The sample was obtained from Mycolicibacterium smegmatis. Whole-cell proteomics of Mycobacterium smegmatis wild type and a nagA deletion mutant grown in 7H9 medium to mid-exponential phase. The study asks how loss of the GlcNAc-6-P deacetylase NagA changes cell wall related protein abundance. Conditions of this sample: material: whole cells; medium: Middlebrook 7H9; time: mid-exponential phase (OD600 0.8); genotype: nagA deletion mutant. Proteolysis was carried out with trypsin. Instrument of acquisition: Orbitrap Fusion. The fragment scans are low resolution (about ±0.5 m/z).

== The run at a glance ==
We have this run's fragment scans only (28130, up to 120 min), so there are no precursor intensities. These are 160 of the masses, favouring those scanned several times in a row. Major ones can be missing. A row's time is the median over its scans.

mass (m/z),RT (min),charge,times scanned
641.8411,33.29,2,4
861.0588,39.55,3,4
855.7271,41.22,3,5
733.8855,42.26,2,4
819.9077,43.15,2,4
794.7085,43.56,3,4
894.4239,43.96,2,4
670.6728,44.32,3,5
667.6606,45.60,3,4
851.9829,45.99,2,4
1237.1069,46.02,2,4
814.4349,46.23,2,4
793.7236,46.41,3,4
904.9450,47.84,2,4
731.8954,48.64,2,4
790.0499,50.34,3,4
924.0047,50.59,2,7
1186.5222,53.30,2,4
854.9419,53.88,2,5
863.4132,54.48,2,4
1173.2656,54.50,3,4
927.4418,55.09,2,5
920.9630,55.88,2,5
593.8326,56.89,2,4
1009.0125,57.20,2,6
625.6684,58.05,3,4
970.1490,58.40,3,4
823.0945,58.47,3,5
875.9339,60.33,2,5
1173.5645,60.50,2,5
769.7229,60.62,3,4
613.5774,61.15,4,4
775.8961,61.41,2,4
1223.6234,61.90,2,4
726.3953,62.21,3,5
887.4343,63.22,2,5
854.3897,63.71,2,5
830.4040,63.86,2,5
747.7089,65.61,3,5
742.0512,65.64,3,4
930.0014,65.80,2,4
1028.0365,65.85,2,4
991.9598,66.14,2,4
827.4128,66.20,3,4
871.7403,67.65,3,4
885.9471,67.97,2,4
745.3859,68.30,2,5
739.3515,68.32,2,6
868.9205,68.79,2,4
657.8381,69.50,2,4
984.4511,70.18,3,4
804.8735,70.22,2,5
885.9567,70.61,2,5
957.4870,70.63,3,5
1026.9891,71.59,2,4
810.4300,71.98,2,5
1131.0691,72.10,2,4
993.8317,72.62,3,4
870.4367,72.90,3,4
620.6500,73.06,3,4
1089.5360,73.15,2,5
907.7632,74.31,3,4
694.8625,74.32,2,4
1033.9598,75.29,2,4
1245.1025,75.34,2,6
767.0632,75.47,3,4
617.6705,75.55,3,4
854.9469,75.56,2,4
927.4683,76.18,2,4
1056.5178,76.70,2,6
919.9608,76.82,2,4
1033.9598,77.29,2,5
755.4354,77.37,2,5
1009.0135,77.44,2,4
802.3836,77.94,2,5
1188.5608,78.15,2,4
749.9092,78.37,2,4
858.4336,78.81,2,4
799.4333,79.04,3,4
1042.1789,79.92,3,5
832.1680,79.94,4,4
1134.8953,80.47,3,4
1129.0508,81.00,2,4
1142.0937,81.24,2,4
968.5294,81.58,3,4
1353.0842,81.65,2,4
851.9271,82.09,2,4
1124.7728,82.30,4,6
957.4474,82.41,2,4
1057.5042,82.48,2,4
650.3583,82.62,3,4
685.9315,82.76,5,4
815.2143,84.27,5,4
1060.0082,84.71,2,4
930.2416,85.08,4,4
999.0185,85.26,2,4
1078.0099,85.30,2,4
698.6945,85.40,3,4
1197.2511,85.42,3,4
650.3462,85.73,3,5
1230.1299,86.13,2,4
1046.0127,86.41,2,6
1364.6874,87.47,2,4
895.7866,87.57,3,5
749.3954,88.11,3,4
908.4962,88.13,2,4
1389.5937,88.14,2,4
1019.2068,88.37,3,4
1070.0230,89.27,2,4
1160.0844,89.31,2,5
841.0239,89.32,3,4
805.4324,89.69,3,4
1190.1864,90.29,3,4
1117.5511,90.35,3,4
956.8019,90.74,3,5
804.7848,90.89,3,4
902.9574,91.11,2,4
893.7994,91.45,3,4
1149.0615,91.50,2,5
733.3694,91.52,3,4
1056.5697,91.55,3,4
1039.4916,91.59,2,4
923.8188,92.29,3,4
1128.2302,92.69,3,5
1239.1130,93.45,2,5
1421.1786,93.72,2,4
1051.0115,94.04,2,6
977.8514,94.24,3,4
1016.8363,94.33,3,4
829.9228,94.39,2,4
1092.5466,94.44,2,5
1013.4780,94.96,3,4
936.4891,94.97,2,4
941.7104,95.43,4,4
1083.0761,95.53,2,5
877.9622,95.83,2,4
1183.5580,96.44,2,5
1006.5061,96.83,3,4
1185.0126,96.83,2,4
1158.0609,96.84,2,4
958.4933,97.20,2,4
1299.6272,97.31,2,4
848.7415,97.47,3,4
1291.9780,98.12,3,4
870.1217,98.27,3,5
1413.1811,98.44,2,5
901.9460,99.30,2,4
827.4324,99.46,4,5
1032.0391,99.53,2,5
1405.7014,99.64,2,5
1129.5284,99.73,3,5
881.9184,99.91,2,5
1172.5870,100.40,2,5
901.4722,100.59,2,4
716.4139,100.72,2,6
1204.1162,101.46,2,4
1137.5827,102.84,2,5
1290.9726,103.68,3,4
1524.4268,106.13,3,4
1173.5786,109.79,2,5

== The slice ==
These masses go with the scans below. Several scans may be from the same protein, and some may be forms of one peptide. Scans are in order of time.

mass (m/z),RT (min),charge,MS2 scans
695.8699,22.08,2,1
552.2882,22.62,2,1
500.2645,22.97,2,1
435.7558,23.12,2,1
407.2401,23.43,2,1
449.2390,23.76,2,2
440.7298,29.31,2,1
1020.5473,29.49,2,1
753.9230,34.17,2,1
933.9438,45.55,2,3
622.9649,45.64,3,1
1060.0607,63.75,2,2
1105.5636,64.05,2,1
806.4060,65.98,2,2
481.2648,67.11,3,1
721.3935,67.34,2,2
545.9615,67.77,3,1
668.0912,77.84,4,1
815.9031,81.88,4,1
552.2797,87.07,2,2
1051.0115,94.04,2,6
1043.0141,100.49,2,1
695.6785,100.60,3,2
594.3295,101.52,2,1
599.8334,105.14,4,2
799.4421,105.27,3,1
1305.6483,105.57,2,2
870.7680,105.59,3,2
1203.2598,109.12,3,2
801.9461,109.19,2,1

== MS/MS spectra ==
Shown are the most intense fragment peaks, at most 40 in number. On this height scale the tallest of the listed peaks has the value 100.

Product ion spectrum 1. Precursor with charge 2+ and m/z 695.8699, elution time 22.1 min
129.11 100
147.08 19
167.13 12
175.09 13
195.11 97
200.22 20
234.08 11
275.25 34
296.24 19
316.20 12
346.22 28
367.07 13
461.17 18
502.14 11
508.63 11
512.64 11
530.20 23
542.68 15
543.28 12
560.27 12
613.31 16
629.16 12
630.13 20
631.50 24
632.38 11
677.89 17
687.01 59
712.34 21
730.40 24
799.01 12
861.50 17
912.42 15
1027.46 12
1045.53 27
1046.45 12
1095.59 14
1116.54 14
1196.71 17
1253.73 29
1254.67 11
Shortlist:
1. HGTAYTVTVDAKK: almost certain, 99%
From: Riboflavin biosynthesis protein RibBA (ribAB, I7GAE8)
Marked peaks:
- y1-H2O, 129.11
- b2, 195.11
- prec-H2O++, 687.01
- y2, 275.25
- y12, 1253.73
- y3, 346.22
- b10, 1045.53
- b7, 730.40
- b5, 530.20
- b7-H2O, 712.34
- y1, 147.08
- b3, 296.24
- y4, 461.17
- y8, 861.50
- y11, 1196.71
- b6-H2O, 613.31
- b9-H2O, 912.42
- b11, 1116.54
- y10, 1095.59
- b4, 367.07
- y5, 560.27
- y5-NH3, 543.28
- b6++, 316.20
- b10-H2O, 1027.46
- a2, 167.13
- b10 isotope, 1046.45
- y12 isotope, 1254.67

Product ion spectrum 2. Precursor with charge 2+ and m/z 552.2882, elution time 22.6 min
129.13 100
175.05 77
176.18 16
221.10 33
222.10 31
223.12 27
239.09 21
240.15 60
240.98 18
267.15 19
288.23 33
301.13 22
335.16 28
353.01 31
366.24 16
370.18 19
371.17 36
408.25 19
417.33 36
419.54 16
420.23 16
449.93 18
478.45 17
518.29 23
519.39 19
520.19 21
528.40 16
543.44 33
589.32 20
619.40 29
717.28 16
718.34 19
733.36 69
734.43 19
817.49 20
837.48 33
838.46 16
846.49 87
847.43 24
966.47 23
Shortlist:
1. EKLNSDELR: almost certain, 99%
From: HBHA-like protein (MSMEG_0919, Q3I5Q7)
Marked peaks:
- y7, 846.49
- y1, 175.05
- y6, 733.36
- b2-H2O, 240.15
- b3, 371.17
- y3, 417.33
- y2, 288.23
- prec-H2O++, 543.44
- y5, 619.40
- y7 isotope, 847.43
- y6 isotope, 734.43

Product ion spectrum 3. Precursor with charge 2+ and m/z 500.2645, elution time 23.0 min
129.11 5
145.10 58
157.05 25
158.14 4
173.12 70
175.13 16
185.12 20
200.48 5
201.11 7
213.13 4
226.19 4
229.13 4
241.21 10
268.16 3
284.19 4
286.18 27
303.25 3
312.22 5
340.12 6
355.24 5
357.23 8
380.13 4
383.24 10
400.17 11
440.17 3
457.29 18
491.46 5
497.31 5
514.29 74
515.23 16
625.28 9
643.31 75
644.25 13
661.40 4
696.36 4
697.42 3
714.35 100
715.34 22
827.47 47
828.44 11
Shortlist:
1. TALAEGGPGAR: almost certain, 99%
From: Mycothiol acetyltransferase (mshD, A4ZHT6)
Marked peaks:
- y8, 714.35
- y7, 643.31
- y6, 514.29
- b2, 173.12
- a2, 145.10
- y9, 827.47
- b3, 286.18
- y1-H2O, 157.05
- y8 isotope, 715.34
- y5, 457.29
- y1, 175.13
- y6 isotope, 515.23
- y7 isotope, 644.25
- y4, 400.17
- y9 isotope, 828.44
- y4-NH3, 383.24
- y7-H2O, 625.28
- b4, 357.23
- y6-NH3, 497.31
- prec-H2O++, 491.46
- y8-H2O, 696.36
- y3, 303.25
- b3-H2O, 268.16
- y5-NH3, 440.17

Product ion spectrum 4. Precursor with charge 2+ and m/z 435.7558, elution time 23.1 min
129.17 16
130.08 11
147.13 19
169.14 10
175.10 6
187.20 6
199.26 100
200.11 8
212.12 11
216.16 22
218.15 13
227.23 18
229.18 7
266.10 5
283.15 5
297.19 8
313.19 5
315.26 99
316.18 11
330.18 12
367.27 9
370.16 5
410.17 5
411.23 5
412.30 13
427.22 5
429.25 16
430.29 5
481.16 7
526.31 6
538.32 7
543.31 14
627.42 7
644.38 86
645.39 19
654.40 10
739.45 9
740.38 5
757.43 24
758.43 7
Shortlist:
1. LLTNNPAK: almost certain, 99%
From: Riboflavin biosynthesis protein RibBA (ribAB, I7GAE8)
Marked peaks:
- a2, 199.26
- y3, 315.26
- y6, 644.38
- y7, 757.43
- y1, 147.13
- y6 isotope, 645.39
- b2, 227.23
- y4, 429.25
- y1-H2O, 129.17
- y5, 543.31
- y2, 218.15
- y4-NH3, 412.30
- y7-H2O, 739.45
- y3-H2O, 297.19
- y6-NH3, 627.42
- y7 isotope, 758.43
- b5-H2O, 538.32
- y5-NH3, 526.31
- y4-H2O, 411.23
- y4 isotope, 430.29

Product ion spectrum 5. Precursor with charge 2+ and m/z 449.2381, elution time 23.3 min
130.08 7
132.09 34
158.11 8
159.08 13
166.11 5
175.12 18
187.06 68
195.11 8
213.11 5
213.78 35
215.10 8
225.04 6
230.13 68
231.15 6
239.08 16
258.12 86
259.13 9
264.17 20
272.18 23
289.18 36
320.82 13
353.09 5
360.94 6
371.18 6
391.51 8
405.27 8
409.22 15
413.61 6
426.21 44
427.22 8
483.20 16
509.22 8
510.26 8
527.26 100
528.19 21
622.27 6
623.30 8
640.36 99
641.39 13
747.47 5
Shortlist:
1. AWITHGGR: almost certain, 99%
From: Acyl-CoA dehydrogenase (MSMEG_0108, A0QNN6)
Marked peaks:
- y5, 527.26
- y6, 640.36
- b2, 258.12
- a2, 230.13
- y4, 426.21
- y3, 289.18
- y4++, 213.78
- y3-NH3, 272.18
- y5 isotope, 528.19
- y5++, 264.17
- y1, 175.12
- y4-NH3, 409.22
- Imm-W, 159.08
- y6 isotope, 641.39
- y6++, 320.82
- y5-H2O, 509.22
- y2-NH3, 215.10
- y6-NH3, 623.30
- y1-NH3, 158.11
- y4 isotope, 427.22
- b3, 371.18
- y6-H2O, 622.27

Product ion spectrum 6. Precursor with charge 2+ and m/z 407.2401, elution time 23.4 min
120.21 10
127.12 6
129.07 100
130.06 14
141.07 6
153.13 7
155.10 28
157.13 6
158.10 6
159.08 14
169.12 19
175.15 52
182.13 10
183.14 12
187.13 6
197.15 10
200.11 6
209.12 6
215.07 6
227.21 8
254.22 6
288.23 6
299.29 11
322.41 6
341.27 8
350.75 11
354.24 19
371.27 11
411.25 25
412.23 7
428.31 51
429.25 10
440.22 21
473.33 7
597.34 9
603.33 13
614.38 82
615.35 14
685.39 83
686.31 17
Shortlist:
1. KAWGPVR: almost certain, 99%
From: Uncharacterized protein (MSMEG_4688, A0R1B1)
Marked peaks:
- y6, 685.39
- y5, 614.38
- y1, 175.15
- y4, 428.31
- y4-NH3, 411.25
- y3-NH3, 354.24
- y6 isotope, 686.31
- y5 isotope, 615.35
- Imm-W, 159.08
- b2-NH3, 183.14
- y3, 371.27
- b2-H2O, 182.13
- y4 isotope, 429.25
- y5-NH3, 597.34
- y4-NH3 isotope, 412.23
- y1-NH3, 158.10
- y1-H2O, 157.13
- b2, 200.11

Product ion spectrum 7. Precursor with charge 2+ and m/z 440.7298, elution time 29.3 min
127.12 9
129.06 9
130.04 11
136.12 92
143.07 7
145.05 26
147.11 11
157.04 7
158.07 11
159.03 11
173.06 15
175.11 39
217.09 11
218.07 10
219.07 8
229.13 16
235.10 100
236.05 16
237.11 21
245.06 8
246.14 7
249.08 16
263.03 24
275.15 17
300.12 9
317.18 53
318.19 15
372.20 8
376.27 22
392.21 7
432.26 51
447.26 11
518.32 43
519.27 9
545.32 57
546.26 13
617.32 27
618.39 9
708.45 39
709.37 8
Shortlist:
1. ATYLDAAR: almost certain, 99%
From: Acyl-CoA dehydrogenase (MSMEG_0108, A0QNN6)
Marked peaks:
- Imm-Y, 136.12
- y5, 545.32
- y3, 317.18
- y4, 432.26
- y1, 175.11
- y6, 708.45
- b6-H2O, 617.32
- a2, 145.05
- y2-NH3, 229.13
- b2, 173.06
- y1-NH3, 158.07
- b6-H2O isotope, 618.39
- y6 isotope, 709.37
- y2, 246.14
- y1-H2O, 157.04

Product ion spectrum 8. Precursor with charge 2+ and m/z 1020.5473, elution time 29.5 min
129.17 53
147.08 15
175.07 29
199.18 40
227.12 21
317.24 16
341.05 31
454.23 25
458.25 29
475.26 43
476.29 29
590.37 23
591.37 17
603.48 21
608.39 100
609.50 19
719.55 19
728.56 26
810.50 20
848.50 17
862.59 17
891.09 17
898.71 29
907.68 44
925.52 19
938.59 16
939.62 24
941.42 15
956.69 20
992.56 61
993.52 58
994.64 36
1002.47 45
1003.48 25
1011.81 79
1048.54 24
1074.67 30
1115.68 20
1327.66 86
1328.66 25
Shortlist:
1. LIAGTEKPDAGHLEPGHGLK: almost certain, 99%
From: ABC transporter related protein (MSMEI_3059, I7FLC5)
Marked peaks:
- y6, 608.39
- y13, 1327.66
- prec-H2O++, 1011.81
- y1-H2O, 129.17
- y18++, 907.68
- a2, 199.18
- y18-H2O++, 898.71
- y14++, 728.56
- y4, 454.23
- y13 isotope, 1328.66
- y6-H2O, 590.37
- b2, 227.12
- b8, 810.50
- y11, 1115.68
- b9, 925.52
- y6 isotope, 609.50
- y14-H2O++ or y7-H2O, 719.55
- b18++, 891.09
- b17++, 862.59
- y3, 317.24
- y1, 147.08

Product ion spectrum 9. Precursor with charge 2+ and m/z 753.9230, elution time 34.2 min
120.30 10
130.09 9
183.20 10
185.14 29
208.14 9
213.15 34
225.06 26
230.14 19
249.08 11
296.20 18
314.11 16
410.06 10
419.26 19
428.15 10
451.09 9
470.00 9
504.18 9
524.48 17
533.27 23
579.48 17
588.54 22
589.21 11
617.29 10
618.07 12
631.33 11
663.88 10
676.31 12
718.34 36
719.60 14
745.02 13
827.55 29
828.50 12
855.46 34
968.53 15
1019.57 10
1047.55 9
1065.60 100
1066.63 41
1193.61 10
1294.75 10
Shortlist:
1. VLTQPLHTLSGGQR: almost certain, 99%
From: ABC transporter related protein (MSMEI_3059, I7FLC5)
Marked peaks:
- y10, 1065.60
- y10 isotope, 1066.63
- y7, 718.34
- y8, 855.46
- b2, 213.15
- a2, 185.14
- y10++, 533.27
- y11-H2O++, 588.54
- y8-H2O++, 419.26
- b3-H2O, 296.20
- y10-H2O++, 524.48
- b3, 314.11
- y9, 968.53
- prec-H2O++, 745.02
- y8++, 428.15
- y11, 1193.61
- y12, 1294.75
- y6, 617.29
- y5, 504.18
- y10-H2O, 1047.55

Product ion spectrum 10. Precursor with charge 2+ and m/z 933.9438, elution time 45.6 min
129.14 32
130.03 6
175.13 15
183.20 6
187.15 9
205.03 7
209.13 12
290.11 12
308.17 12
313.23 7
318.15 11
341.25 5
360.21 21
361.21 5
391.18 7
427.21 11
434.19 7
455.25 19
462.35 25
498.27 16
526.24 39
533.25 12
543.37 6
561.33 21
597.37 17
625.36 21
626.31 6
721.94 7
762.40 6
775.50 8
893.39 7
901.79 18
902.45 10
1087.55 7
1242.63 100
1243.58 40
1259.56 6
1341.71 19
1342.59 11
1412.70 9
Shortlist:
1. M[Oxidation]GLHAVPTTSAFYDNAR: almost certain, 99%
From: Acyl-CoA dehydrogenase (MSMEG_0108, A0QNN6)
Marked peaks:
- y11, 1242.63
- y11 isotope, 1243.58
- b5, 526.24
- b6, 625.36
- y3, 360.21
- y12, 1341.71
- b4, 455.25
- a6, 597.37
- a5, 498.27
- y1, 175.13
- a3, 290.11
- y12 isotope, 1342.59
- b3, 318.15
- a4, 427.21
- b2-H2O, 187.15
- y13, 1412.70
- y14++, 775.50
- b2, 205.03
- b6 isotope, 626.31
- y3 isotope, 361.21

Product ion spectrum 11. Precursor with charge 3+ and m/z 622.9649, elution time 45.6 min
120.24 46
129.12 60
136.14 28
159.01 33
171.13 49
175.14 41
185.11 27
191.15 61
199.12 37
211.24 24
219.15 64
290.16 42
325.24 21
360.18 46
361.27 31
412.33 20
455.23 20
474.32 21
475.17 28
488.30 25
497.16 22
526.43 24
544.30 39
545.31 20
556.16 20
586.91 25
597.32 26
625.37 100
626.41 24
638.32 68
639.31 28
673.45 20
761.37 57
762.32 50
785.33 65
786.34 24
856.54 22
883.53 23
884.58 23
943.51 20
Same neutral mass as scan 10, in a different charge state and at about the same time. Shared peaks include scan 10's b4, b6, y1 and y3.
Shortlist:
1. M[Oxidation]GLHAVPTTSAFYDNAR: almost certain, 99%
From: Acyl-CoA dehydrogenase (MSMEG_0108, A0QNN6)
Marked peaks:
- b6, 625.37
- y5, 638.32
- y6, 785.33
- Imm-F, 120.24
- y3, 360.18
- a3, 290.16
- y1, 175.14
- y5 isotope, 639.31
- y4, 475.17
- Imm-Y, 136.14
- a6, 597.32
- y6 isotope, 786.34
- b6 isotope, 626.41
- y7, 856.54
- b4, 455.23
- y8, 943.51
- b8++, 412.33

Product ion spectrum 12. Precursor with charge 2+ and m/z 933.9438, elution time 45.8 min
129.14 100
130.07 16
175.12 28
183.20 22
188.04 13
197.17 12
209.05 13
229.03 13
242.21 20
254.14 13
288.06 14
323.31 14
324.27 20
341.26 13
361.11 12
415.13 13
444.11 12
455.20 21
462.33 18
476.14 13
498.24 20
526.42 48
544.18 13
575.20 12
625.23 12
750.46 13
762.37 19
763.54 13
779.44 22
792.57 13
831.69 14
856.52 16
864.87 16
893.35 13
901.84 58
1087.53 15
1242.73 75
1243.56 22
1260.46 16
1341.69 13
The same precursor as scan 10 and at about the same time. The peaks in common include scan 10's b4, b5, b6, y1, y11 and y12.
Shortlist:
1. M[Oxidation]GLHAVPTTSAFYDNAR: highly likely, 90%
From: Acyl-CoA dehydrogenase (MSMEG_0108, A0QNN6)
Marked peaks:
- y11, 1242.73
- b5, 526.42
- y1, 175.12
- y11 isotope, 1243.56
- b4, 455.20
- a5, 498.24
- y7, 856.52
- y12, 1341.69
- b6, 625.23

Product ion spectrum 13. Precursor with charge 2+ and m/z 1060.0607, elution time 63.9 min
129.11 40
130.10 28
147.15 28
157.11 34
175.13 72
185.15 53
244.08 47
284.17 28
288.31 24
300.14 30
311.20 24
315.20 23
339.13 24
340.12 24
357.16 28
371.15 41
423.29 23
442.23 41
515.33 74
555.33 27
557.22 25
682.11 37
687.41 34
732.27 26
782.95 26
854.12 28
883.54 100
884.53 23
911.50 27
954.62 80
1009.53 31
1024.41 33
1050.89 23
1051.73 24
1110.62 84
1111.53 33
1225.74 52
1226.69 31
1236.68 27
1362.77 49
Shortlist:
1. ALIDAATTHDGVAPVGDQVLR: almost certain, 99%
From: Mycothiol acetyltransferase (mshD, A4ZHT6)
Marked peaks:
- y8, 883.54
- y11, 1110.62
- y9, 954.62
- y4, 515.33
- y1, 175.13
- b2, 185.15
- y12, 1225.74
- y13, 1362.77
- y13++, 682.11
- a2 or y1-H2O, 157.11
- y6, 687.41
- y20++, 1024.41
- y11 isotope, 1111.53
- b10, 1009.53
- y12 isotope, 1226.69
- y17++, 854.12
- b6, 555.33
- y18++, 911.50
- b13, 1236.68
- y14++, 732.27
- y15++, 782.95
- y2, 288.31
- y8 isotope, 884.53
- prec-H2O++, 1050.89

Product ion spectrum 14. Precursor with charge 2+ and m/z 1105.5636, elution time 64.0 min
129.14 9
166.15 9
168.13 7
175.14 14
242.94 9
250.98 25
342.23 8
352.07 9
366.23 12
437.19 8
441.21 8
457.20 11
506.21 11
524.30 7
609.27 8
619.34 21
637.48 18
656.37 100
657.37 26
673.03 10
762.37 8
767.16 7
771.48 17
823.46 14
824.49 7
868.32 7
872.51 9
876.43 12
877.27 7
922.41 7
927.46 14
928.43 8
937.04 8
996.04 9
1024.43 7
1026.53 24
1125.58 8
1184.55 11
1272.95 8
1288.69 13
Shortlist:
1. IHDASLGEVYVVGVDPQAQGR: almost certain, 99%
From: Mycothiol acetyltransferase (mshD, A4ZHT6)
Marked peaks:
- y6, 656.37
- y6 isotope, 657.37
- y10, 1026.53
- b6-H2O, 619.34
- b6, 637.48
- y7, 771.48
- y9, 927.46
- b8, 823.46
- y1, 175.14
- y12, 1288.69
- b3, 366.23
- b5-H2O, 506.21
- b11, 1184.55
- y11, 1125.58
- y9 isotope, 928.43
- b4, 437.19
- y3-H2O, 342.23
- a6, 609.27
- b8 isotope, 824.49
- b9, 922.41
- b5, 524.30

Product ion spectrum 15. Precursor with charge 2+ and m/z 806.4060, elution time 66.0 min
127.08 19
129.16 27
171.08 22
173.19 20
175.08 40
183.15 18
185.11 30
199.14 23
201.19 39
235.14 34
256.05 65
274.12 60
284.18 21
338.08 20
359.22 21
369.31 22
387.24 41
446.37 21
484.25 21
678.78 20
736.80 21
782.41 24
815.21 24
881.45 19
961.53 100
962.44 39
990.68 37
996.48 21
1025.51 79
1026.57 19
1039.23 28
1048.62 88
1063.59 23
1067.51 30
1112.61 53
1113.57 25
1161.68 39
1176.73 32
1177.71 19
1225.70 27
Shortlist:
1. GSEILSPLYTAM[Oxidation]GTR: highly likely, 90%
From: Uncharacterized protein (MSMEG_4688, A0R1B1)
Marked peaks:
- y9, 1025.51
- b3-H2O, 256.05
- b3, 274.12
- y10, 1112.61
- b4, 387.24
- y1, 175.08
- y11, 1225.70
- y10 isotope, 1113.57
- b4-H2O, 369.31
- a4, 359.22
- b2-H2O, 127.08
- y9 isotope, 1026.57

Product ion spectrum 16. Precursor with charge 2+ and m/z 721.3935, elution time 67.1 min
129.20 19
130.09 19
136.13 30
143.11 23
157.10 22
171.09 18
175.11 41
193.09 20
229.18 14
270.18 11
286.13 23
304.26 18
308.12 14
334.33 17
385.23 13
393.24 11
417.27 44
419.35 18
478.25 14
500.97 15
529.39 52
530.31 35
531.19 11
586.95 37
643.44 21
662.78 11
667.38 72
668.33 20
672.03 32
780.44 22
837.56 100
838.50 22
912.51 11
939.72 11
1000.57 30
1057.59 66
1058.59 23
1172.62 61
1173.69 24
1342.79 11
Shortlist:
1. VGLDGYGLHIIER: almost certain, 99%
From: Riboflavin biosynthesis protein RibBA (ribAB, I7GAE8)
Marked peaks:
- y7, 837.56
- y5, 667.38
- y9, 1057.59
- y10, 1172.62
- y9++, 529.39
- y3, 417.27
- y1, 175.11
- y10++, 586.95
- y12++, 672.03
- Imm-Y, 136.13
- y8, 1000.57
- y10 isotope, 1173.69
- y9 isotope, 1058.59
- y2-H2O, 286.13
- y7 isotope, 838.50
- b2, 157.10
- y6, 780.44
- y11++, 643.44
- y5 isotope, 668.33
- a2, 129.20
- y2, 304.26
- y7++, 419.35
- y8++, 500.97
- b4, 385.23
- b9, 912.51
- b3, 270.18
- y12, 1342.79

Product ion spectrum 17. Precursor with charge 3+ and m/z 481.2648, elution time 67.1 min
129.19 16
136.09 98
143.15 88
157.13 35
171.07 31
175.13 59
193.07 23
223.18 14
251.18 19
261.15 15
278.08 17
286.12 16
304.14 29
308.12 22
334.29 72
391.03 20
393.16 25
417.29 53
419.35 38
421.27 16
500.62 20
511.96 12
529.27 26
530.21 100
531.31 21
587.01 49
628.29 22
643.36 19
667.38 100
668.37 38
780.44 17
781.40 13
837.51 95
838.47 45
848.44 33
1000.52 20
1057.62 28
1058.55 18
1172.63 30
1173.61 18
Same neutral mass as scan 16, in a different charge state and at about the same time. The peaks in common include scan 16's y7++, y8, y8++, y9, y9++, y10, y10++ and y11++.
Shortlist:
1. VGLDGYGLHIIER: almost certain, 99%
From: Riboflavin biosynthesis protein RibBA (ribAB, I7GAE8)
Marked peaks:
- y5, 667.38
- y4, 530.21
- Imm-Y, 136.09
- y7, 837.51
- y8+++ or y5++, 334.29
- y1, 175.13
- y3, 417.29
- y10++, 587.01
- y7 isotope, 838.47
- y5 isotope, 668.37
- y7++, 419.35
- b2, 157.13
- y10, 1172.63
- y2, 304.14
- y9, 1057.62
- y9++, 529.27
- y4 isotope, 531.31
- y8++, 500.62
- y6++, 391.03
- y8, 1000.52
- y11++, 643.36
- y9 isotope, 1058.55
- y10 isotope, 1173.61
- y6, 780.44
- a2, 129.19
- y2-H2O, 286.12
- y6+++, 261.15

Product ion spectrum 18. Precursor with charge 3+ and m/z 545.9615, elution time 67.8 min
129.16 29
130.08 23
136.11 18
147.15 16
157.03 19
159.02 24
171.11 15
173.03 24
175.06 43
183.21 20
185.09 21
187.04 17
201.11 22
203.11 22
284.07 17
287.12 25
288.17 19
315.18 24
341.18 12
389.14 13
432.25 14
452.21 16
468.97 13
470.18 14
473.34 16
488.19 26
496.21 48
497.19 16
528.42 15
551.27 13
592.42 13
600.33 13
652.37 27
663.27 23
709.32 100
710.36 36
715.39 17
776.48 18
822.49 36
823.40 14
Shortlist:
1. VTTDAVQVLGGVGYTR: almost certain, 99%
From: Acyl-CoA dehydrogenase (MSMEG_0108, A0QNN6)
Marked peaks:
- y7, 709.32
- y4, 496.21
- y1, 175.06
- y8, 822.49
- y7 isotope, 710.36
- y6, 652.37
- b5, 488.19
- a2, 173.03
- b2, 201.11
- Imm-Y, 136.11
- b7, 715.39
- y4 isotope, 497.19
- b5-H2O, 470.18
- y8 isotope, 823.40
- a4, 389.14

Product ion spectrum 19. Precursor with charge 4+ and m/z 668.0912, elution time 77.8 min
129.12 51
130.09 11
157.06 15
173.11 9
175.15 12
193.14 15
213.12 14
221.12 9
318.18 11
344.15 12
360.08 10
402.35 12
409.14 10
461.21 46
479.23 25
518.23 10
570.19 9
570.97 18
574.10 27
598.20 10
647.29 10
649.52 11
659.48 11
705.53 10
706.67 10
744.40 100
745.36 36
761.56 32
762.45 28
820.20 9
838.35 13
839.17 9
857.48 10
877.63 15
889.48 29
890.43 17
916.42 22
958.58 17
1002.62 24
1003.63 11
Shortlist:
1. GVTEHAAHIDDLISAHLQGWTLER: almost certain, 99%
From: Transcription antitermination protein NusB (nusB, A0QWR5)
Marked peaks:
- y6-NH3, 744.40
- a2, 129.12
- y6-NH3 isotope, 745.36
- y6, 761.56
- y7, 889.48
- b11++, 574.10
- y8 or y17++, 1002.62
- b9, 916.42
- y7 isotope, 890.43
- b2, 157.06
- y15++, 877.63
- y1, 175.15
- b8++, 402.35
- y11++, 649.52
- y4, 518.23
- y14++, 820.20

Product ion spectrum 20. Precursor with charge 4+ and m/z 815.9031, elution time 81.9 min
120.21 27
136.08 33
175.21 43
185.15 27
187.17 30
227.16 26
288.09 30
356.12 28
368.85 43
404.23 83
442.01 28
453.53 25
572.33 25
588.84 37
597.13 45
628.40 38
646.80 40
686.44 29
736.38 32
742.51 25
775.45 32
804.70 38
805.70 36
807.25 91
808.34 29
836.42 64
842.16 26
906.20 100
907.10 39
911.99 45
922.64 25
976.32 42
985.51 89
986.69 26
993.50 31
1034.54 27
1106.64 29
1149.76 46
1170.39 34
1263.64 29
Shortlist:
1. SHHAGMDAVGDDVGTPTIHVNGVAFFGPVLSR: highly likely, 90%
From: Uncharacterized protein (MSMEG_4688, A0R1B1)
Marked peaks:
- y17++, 906.20
- b8, 807.25
- y19++, 985.51
- b8++, 404.23
- y11 or y22++, 1149.76
- b12++, 597.13
- y1, 175.21
- b7++, 368.85
- b13++, 646.80
- y6, 628.40
- b24++, 1170.39
- y7, 775.45
- b7, 736.38
- y9, 993.50
- b8 isotope, 808.34
- y12, 1263.64
- Imm-F, 120.21
- y20++, 1034.54
- y16+++, 572.33
- y8, 922.64

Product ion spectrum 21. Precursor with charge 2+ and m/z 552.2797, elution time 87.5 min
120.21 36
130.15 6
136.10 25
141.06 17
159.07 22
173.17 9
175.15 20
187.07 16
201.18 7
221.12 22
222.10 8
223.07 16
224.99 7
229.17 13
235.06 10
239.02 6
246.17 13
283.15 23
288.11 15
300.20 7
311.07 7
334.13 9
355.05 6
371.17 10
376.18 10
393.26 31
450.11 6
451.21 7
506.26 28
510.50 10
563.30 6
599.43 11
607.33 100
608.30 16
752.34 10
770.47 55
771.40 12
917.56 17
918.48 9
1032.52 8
Shortlist:
1. ADFYTLFAR: almost certain, 99%
From: Acyl-CoA dehydrogenase (MSMEG_0108, A0QNN6)
Marked peaks:
- y5, 607.33
- y6, 770.47
- Imm-F, 120.21
- y3, 393.26
- y4, 506.26
- Imm-Y, 136.10
- a2, 159.07
- y1, 175.15
- y7, 917.56
- b2, 187.07
- y5 isotope, 608.30
- y2-NH3, 229.17
- y2, 246.17
- y6 isotope, 771.40
- y3-NH3, 376.18
- y6-H2O, 752.34
- b3, 334.13
- y7 isotope, 918.48
- y8, 1032.52

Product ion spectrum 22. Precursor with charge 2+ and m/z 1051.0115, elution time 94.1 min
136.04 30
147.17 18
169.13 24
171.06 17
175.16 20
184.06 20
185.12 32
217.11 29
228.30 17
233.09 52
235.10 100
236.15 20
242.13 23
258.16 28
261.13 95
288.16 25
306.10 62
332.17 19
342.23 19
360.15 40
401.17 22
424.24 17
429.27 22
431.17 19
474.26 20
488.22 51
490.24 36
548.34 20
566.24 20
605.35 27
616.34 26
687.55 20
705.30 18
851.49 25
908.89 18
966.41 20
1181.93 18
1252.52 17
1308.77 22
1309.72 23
Shortlist:
1. M[Oxidation]SAPYVQGATIDFVDTIEK: almost certain, 99%
From: HesB/YadR/YfhF family protein (MSMEG_4272, A0R061)
Marked peaks:
- b2, 235.10
- b3, 306.10
- y4, 490.24
- Imm-Y, 136.04
- b2-H2O, 217.11
- y2-H2O, 258.16
- y5, 605.35
- y7, 851.49
- b3-H2O, 288.16
- y12 isotope, 1309.72
- y12, 1308.77
- b5, 566.24
- y8, 966.41
- b5-H2O, 548.34
- y1, 147.17

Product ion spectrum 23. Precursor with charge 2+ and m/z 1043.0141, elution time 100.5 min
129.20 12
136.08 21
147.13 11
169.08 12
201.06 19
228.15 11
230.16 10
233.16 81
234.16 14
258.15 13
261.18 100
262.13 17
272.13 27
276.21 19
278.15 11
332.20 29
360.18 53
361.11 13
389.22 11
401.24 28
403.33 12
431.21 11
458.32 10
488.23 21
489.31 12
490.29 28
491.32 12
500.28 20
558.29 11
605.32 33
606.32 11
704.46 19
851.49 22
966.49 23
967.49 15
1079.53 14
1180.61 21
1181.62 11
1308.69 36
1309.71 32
Relative to scan 22, the neutral mass is about 15.99 Da lighter. The peaks in common include scan 22's y1, y4, y5, y7, y8 and y12.
Shortlist:
1. MSAPYVQGATIDFVDTIEK: almost certain, 99%
From: HesB/YadR/YfhF family protein (MSMEG_4272, A0R061)
Marked peaks:
- y12, 1308.69
- y5, 605.32
- y12 isotope, 1309.71
- y4, 490.29
- b3-H2O, 272.13
- y8, 966.49
- y7, 851.49
- y10, 1180.61
- Imm-Y, 136.08
- b2-H2O, 201.06
- y2, 276.21
- y6, 704.46
- y8 isotope, 967.49
- y9, 1079.53
- y2-H2O, 258.15
- y4 isotope, 491.32
- y1-H2O, 129.20
- y10 isotope, 1181.62
- y1, 147.13
- y5 isotope, 606.32
- y3, 389.22

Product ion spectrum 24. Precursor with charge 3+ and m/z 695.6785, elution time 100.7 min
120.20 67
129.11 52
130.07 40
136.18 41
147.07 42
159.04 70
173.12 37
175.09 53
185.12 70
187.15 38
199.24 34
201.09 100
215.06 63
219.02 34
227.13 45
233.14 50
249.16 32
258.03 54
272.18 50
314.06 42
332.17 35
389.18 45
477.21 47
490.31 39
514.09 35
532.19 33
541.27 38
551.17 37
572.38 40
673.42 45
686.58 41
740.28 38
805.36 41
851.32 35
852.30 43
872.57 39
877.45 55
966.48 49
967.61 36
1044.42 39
The same neutral mass as scan 23, at another charge and at about the same time. Shared peaks include that scan's y1, y3, y4, y7 and y8.
Shortlist:
1. MSAPYVQGATIDFVDTIEK: highly likely, 90%
From: HesB/YadR/YfhF family protein (MSMEG_4272, A0R061)
Marked peaks:
- Imm-F, 120.20
- y1-H2O, 129.11
- y8, 966.48
- y3, 389.18
- y1, 147.07
- Imm-Y, 136.18
- y4, 490.31
- y8 isotope, 967.61
- y7, 851.32
- b2, 219.02

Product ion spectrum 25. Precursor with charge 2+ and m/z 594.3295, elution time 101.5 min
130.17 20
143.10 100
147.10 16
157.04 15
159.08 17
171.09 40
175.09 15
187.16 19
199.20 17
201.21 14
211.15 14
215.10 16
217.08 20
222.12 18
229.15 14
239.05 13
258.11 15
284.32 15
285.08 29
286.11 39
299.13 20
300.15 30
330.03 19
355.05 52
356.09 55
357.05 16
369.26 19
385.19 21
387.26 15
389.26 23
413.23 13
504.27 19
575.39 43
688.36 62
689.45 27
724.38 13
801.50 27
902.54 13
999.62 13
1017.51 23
Shortlist:
1. GLDTLLADLEK: almost certain, 99%
From: ABC transporter related protein (MSMEI_3059, I7FLC5)
Marked peaks:
- a2, 143.10
- y6, 688.36
- y5, 575.39
- b2, 171.09
- b3, 286.11
- y7, 801.50
- y6 isotope, 689.45
- y3, 389.26
- y9, 1017.51
- y4, 504.27
- b4-H2O, 369.26
- y1, 147.10
- a3 or y2-H2O, 258.11
- b4, 387.26
- y8, 902.54

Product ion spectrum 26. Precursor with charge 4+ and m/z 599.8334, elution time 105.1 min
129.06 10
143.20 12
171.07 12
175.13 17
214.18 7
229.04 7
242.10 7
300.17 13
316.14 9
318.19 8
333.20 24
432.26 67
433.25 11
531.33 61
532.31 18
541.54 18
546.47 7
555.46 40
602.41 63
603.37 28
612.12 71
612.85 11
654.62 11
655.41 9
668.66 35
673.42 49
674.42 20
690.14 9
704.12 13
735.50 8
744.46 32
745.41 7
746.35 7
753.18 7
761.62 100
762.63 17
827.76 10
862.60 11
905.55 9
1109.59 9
Shortlist:
1. KIIDHQGLGFLLADMAAAVVSAR: almost certain, 99%
From: Acyl-CoA dehydrogenase (MSMEG_0108, A0QNN6)
Marked peaks:
- b14++, 761.62
- b11++, 612.12
- y4, 432.26
- y6, 602.41
- y5, 531.33
- y7, 673.42
- b10++, 555.46
- b12++, 668.66
- y8, 744.46
- y6 isotope, 603.37
- y3, 333.20
- y7 isotope, 674.42
- y5 isotope, 532.31
- y1, 175.13
- b13++, 704.12
- y4 isotope, 433.25
- b16++, 862.60
- b10, 1109.59
- y3-NH3, 316.14
- b8, 905.55
- b6, 735.50
- y2-NH3, 229.04
- b2, 242.10
- y15++, 746.35
- a2, 214.18
- y8 isotope, 745.41

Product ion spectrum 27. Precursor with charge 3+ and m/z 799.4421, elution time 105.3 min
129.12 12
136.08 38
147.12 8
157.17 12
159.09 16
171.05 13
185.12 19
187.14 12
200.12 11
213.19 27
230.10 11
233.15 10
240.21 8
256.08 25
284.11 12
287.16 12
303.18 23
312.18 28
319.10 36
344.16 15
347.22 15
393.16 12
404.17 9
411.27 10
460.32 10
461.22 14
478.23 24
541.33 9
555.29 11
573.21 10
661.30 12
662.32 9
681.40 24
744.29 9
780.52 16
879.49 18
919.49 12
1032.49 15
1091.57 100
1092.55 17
Shortlist: no peptide assigned

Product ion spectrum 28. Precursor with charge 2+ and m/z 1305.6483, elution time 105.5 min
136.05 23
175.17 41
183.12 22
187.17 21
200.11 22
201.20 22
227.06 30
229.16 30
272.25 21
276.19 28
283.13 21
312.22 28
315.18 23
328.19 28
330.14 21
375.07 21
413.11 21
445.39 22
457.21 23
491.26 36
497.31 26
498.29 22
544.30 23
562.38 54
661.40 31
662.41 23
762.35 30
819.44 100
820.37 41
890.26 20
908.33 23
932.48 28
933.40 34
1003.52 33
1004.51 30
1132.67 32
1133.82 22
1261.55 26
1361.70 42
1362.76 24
Shortlist:
1. VETYTDQAVELTQEALGTVASQTR: almost certain, 99%
From: HBHA-like protein (MSMEG_0919, Q3I5Q7)
Marked peaks:
- y8, 819.44
- y5, 562.38
- y13, 1361.70
- y8 isotope, 820.37
- y1, 175.17
- y4, 491.26
- y10, 1003.52
- y11, 1132.67
- y6, 661.40
- y7, 762.35
- b2, 229.16
- y2, 276.19
- b3-H2O, 312.22
- y9, 932.48
- y13 isotope, 1362.76
- b8, 908.33
- Imm-Y, 136.05
- y5-H2O, 544.30
- a2, 201.20
- y11 isotope, 1133.82
- b3, 330.14
- b8-H2O, 890.26

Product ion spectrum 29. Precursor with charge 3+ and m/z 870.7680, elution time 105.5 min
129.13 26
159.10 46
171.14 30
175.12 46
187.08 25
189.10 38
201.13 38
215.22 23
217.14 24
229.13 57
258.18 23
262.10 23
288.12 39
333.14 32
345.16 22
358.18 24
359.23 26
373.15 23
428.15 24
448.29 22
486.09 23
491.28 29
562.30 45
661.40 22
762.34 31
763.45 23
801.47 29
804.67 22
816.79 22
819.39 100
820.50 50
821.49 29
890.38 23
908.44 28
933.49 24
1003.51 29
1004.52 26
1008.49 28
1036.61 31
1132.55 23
The same neutral mass as scan 28, in a different charge state and at about the same time. Recurring here: that scan's y1, y4, y5, y6, y7, y8, y10 and y11.
Shortlist:
1. VETYTDQAVELTQEALGTVASQTR: highly likely, 90%
From: HBHA-like protein (MSMEG_0919, Q3I5Q7)
Marked peaks:
- y8, 819.39
- b2, 229.13
- y8 isotope, 820.50
- y1, 175.12
- y5, 562.30
- a2, 201.13
- y7, 762.34
- y8-H2O, 801.47
- y4, 491.28
- y10, 1003.51
- b8, 908.44
- y11, 1132.55
- b8-H2O, 890.38
- y2-H2O, 258.18
- b14++, 804.67
- y6, 661.40

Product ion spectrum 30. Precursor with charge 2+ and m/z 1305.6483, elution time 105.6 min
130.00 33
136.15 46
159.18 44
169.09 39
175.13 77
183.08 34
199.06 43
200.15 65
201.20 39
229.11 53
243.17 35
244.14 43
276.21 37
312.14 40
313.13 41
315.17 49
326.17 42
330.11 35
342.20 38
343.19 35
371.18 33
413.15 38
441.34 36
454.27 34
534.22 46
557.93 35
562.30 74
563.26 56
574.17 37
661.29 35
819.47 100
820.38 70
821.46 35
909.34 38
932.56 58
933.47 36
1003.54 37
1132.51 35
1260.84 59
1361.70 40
Same precursor as scan 28 and at about the same time. Shared peaks include that scan's y2, y5, y6, y8, y9, y10, y11 and y13.
Shortlist:
1. VETYTDQAVELTQEALGTVASQTR: almost certain, 99%
From: HBHA-like protein (MSMEG_0919, Q3I5Q7)
Marked peaks:
- y8, 819.47
- y1, 175.13
- y5, 562.30
- y12, 1260.84
- y9, 932.56
- b2, 229.11
- Imm-Y, 136.15
- y13, 1361.70
- b3-H2O, 312.14
- y10, 1003.54
- y2, 276.21
- y9 isotope, 933.47
- b3, 330.11
- y6, 661.29
- y11, 1132.51

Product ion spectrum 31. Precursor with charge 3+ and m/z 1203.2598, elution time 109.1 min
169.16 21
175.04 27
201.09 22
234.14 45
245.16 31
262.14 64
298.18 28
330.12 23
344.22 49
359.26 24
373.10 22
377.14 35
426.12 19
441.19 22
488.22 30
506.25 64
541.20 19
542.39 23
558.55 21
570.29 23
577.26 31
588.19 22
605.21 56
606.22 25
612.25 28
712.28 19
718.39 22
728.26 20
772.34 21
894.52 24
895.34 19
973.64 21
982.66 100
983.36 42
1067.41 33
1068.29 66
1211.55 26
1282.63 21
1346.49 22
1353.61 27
Shortlist:
1. NFDEVIAQSLEEVGLPAELAEAATTDKYDEALR: highly likely, 90%
From: Uncharacterized protein (MSMEG_4688, A0R1B1)
Marked peaks:
- y18++, 982.66
- b4, 506.25
- b2, 262.14
- b5, 605.21
- a2, 234.14
- b3, 377.14
- y20++, 1067.41
- a5, 577.26
- y4, 488.22
- y1, 175.04
- y12, 1353.61
- y10, 1211.55
- b5 isotope, 606.22
- y3, 359.26
- y7, 894.52
- b6, 718.39
- b5-NH3, 588.19
- y25++, 1346.49
- b7-NH3, 772.34
- y11, 1282.63
- y18-H2O++, 973.64
- y20+++, 712.28

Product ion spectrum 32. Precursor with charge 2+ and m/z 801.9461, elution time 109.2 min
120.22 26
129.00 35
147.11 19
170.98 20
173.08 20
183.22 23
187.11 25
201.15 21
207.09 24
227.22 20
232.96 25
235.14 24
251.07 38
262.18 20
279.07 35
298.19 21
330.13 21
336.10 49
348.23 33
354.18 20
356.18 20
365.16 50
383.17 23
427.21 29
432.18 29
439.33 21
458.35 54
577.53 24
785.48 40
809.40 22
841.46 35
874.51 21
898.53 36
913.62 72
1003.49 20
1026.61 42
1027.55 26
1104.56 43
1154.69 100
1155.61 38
Shortlist:
1. DYGIGAQILVDLGIR: almost certain, 99%
From: Riboflavin biosynthesis protein RibBA (ribAB, I7GAE8)
Marked peaks:
- y11, 1154.69
- y4, 458.35
- b3, 336.10
- y9, 1026.61
- y7, 785.48
- a2, 251.07
- y11 isotope, 1155.61
- y8, 898.53
- b2, 279.07
- b4-NH3, 432.18
- y9 isotope, 1027.55

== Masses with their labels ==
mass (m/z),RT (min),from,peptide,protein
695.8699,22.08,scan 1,HGTAYTVTVDAKK,ribAB
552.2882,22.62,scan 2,EKLNSDELR,HBHA-like protein (Q3I5Q7)
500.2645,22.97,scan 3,TALAEGGPGAR,mshD
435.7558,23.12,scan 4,LLTNNPAK,ribAB
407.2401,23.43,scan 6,KAWGPVR,Uncharacterized protein (A0R1B1)
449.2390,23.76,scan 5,AWITHGGR,Acyl-CoA dehydrogenase (A0QNN6)
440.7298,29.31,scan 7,ATYLDAAR,Acyl-CoA dehydrogenase (A0QNN6)
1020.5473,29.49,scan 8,LIAGTEKPDAGHLEPGHGLK,ABC transporter related protein (I7FLC5)
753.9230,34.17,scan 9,VLTQPLHTLSGGQR,ABC transporter related protein (I7FLC5)
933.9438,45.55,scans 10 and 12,M[Oxidation]GLHAVPTTSAFYDNAR,Acyl-CoA dehydrogenase (A0QNN6)
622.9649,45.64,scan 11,M[Oxidation]GLHAVPTTSAFYDNAR,Acyl-CoA dehydrogenase (A0QNN6)
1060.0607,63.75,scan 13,ALIDAATTHDGVAPVGDQVLR,mshD
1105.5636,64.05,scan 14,IHDASLGEVYVVGVDPQAQGR,mshD
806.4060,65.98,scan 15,GSEILSPLYTAM[Oxidation]GTR,Uncharacterized protein (A0R1B1)
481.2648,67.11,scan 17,VGLDGYGLHIIER,ribAB
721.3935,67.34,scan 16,VGLDGYGLHIIER,ribAB
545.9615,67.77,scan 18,VTTDAVQVLGGVGYTR,Acyl-CoA dehydrogenase (A0QNN6)
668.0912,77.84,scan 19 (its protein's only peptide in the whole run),GVTEHAAHIDDLISAHLQGWTLER,nusB (rests on one peptide)
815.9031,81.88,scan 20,SHHAGMDAVGDDVGTPTIHVNGVAFFGPVLSR,Uncharacterized protein (A0R1B1)
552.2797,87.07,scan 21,ADFYTLFAR,Acyl-CoA dehydrogenase (A0QNN6)
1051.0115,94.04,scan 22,M[Oxidation]SAPYVQGATIDFVDTIEK,HesB/YadR/YfhF family protein (A0R061)
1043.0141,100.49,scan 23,MSAPYVQGATIDFVDTIEK,HesB/YadR/YfhF family protein (A0R061)
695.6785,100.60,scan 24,MSAPYVQGATIDFVDTIEK,HesB/YadR/YfhF family protein (A0R061)
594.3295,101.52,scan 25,GLDTLLADLEK,ABC transporter related protein (I7FLC5)
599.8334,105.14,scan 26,KIIDHQGLGFLLADMAAAVVSAR,Acyl-CoA dehydrogenase (A0QNN6)
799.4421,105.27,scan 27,unknown,-
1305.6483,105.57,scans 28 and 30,VETYTDQAVELTQEALGTVASQTR,HBHA-like protein (Q3I5Q7)
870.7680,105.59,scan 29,VETYTDQAVELTQEALGTVASQTR,HBHA-like protein (Q3I5Q7)
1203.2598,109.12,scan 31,NFDEVIAQSLEEVGLPAELAEAATTDKYDEALR,Uncharacterized protein (A0R1B1)
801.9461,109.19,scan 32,DYGIGAQILVDLGIR,ribAB

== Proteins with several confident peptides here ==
- Scans 1, 4, 16, 17 and 32: 4 peptides of Riboflavin biosynthesis protein RibBA (ribAB, I7GAE8). These scans cover residues 82-94, 340-354, 358-365 and 367-379 of its 439 residues.
- Scans 2, 28, 29 and 30: 2 peptides of HBHA-like protein (MSMEG_0919, Q3I5Q7). These scans cover residues 75-83 and 133-156 of its 232 residues.
- Scans 3, 13 and 14: 3 peptides of Mycothiol acetyltransferase (mshD, A4ZHT6). These scans cover residues 20-40, 95-105 and 218-238 of its 295 residues.
- Scans 5, 7, 10, 11, 12, 18, 21 and 26: 6 peptides of Acyl-CoA dehydrogenase (MSMEG_0108, A0QNN6). These scans cover residues 157-173, 202-218, 274-304 and 330-345 of its 379 residues.
- Scans 6, 15, 20 and 31: 4 peptides of Uncharacterized protein (MSMEG_4688, A0R1B1). These scans cover residues 62-68, 78-92, 100-132 and 134-165 of its 202 residues.
- Scans 8, 9 and 25: 3 peptides of ABC transporter related protein (MSMEI_3059, I7FLC5). These scans cover residues 91-101, 154-167 and 380-399 of its 542 residues.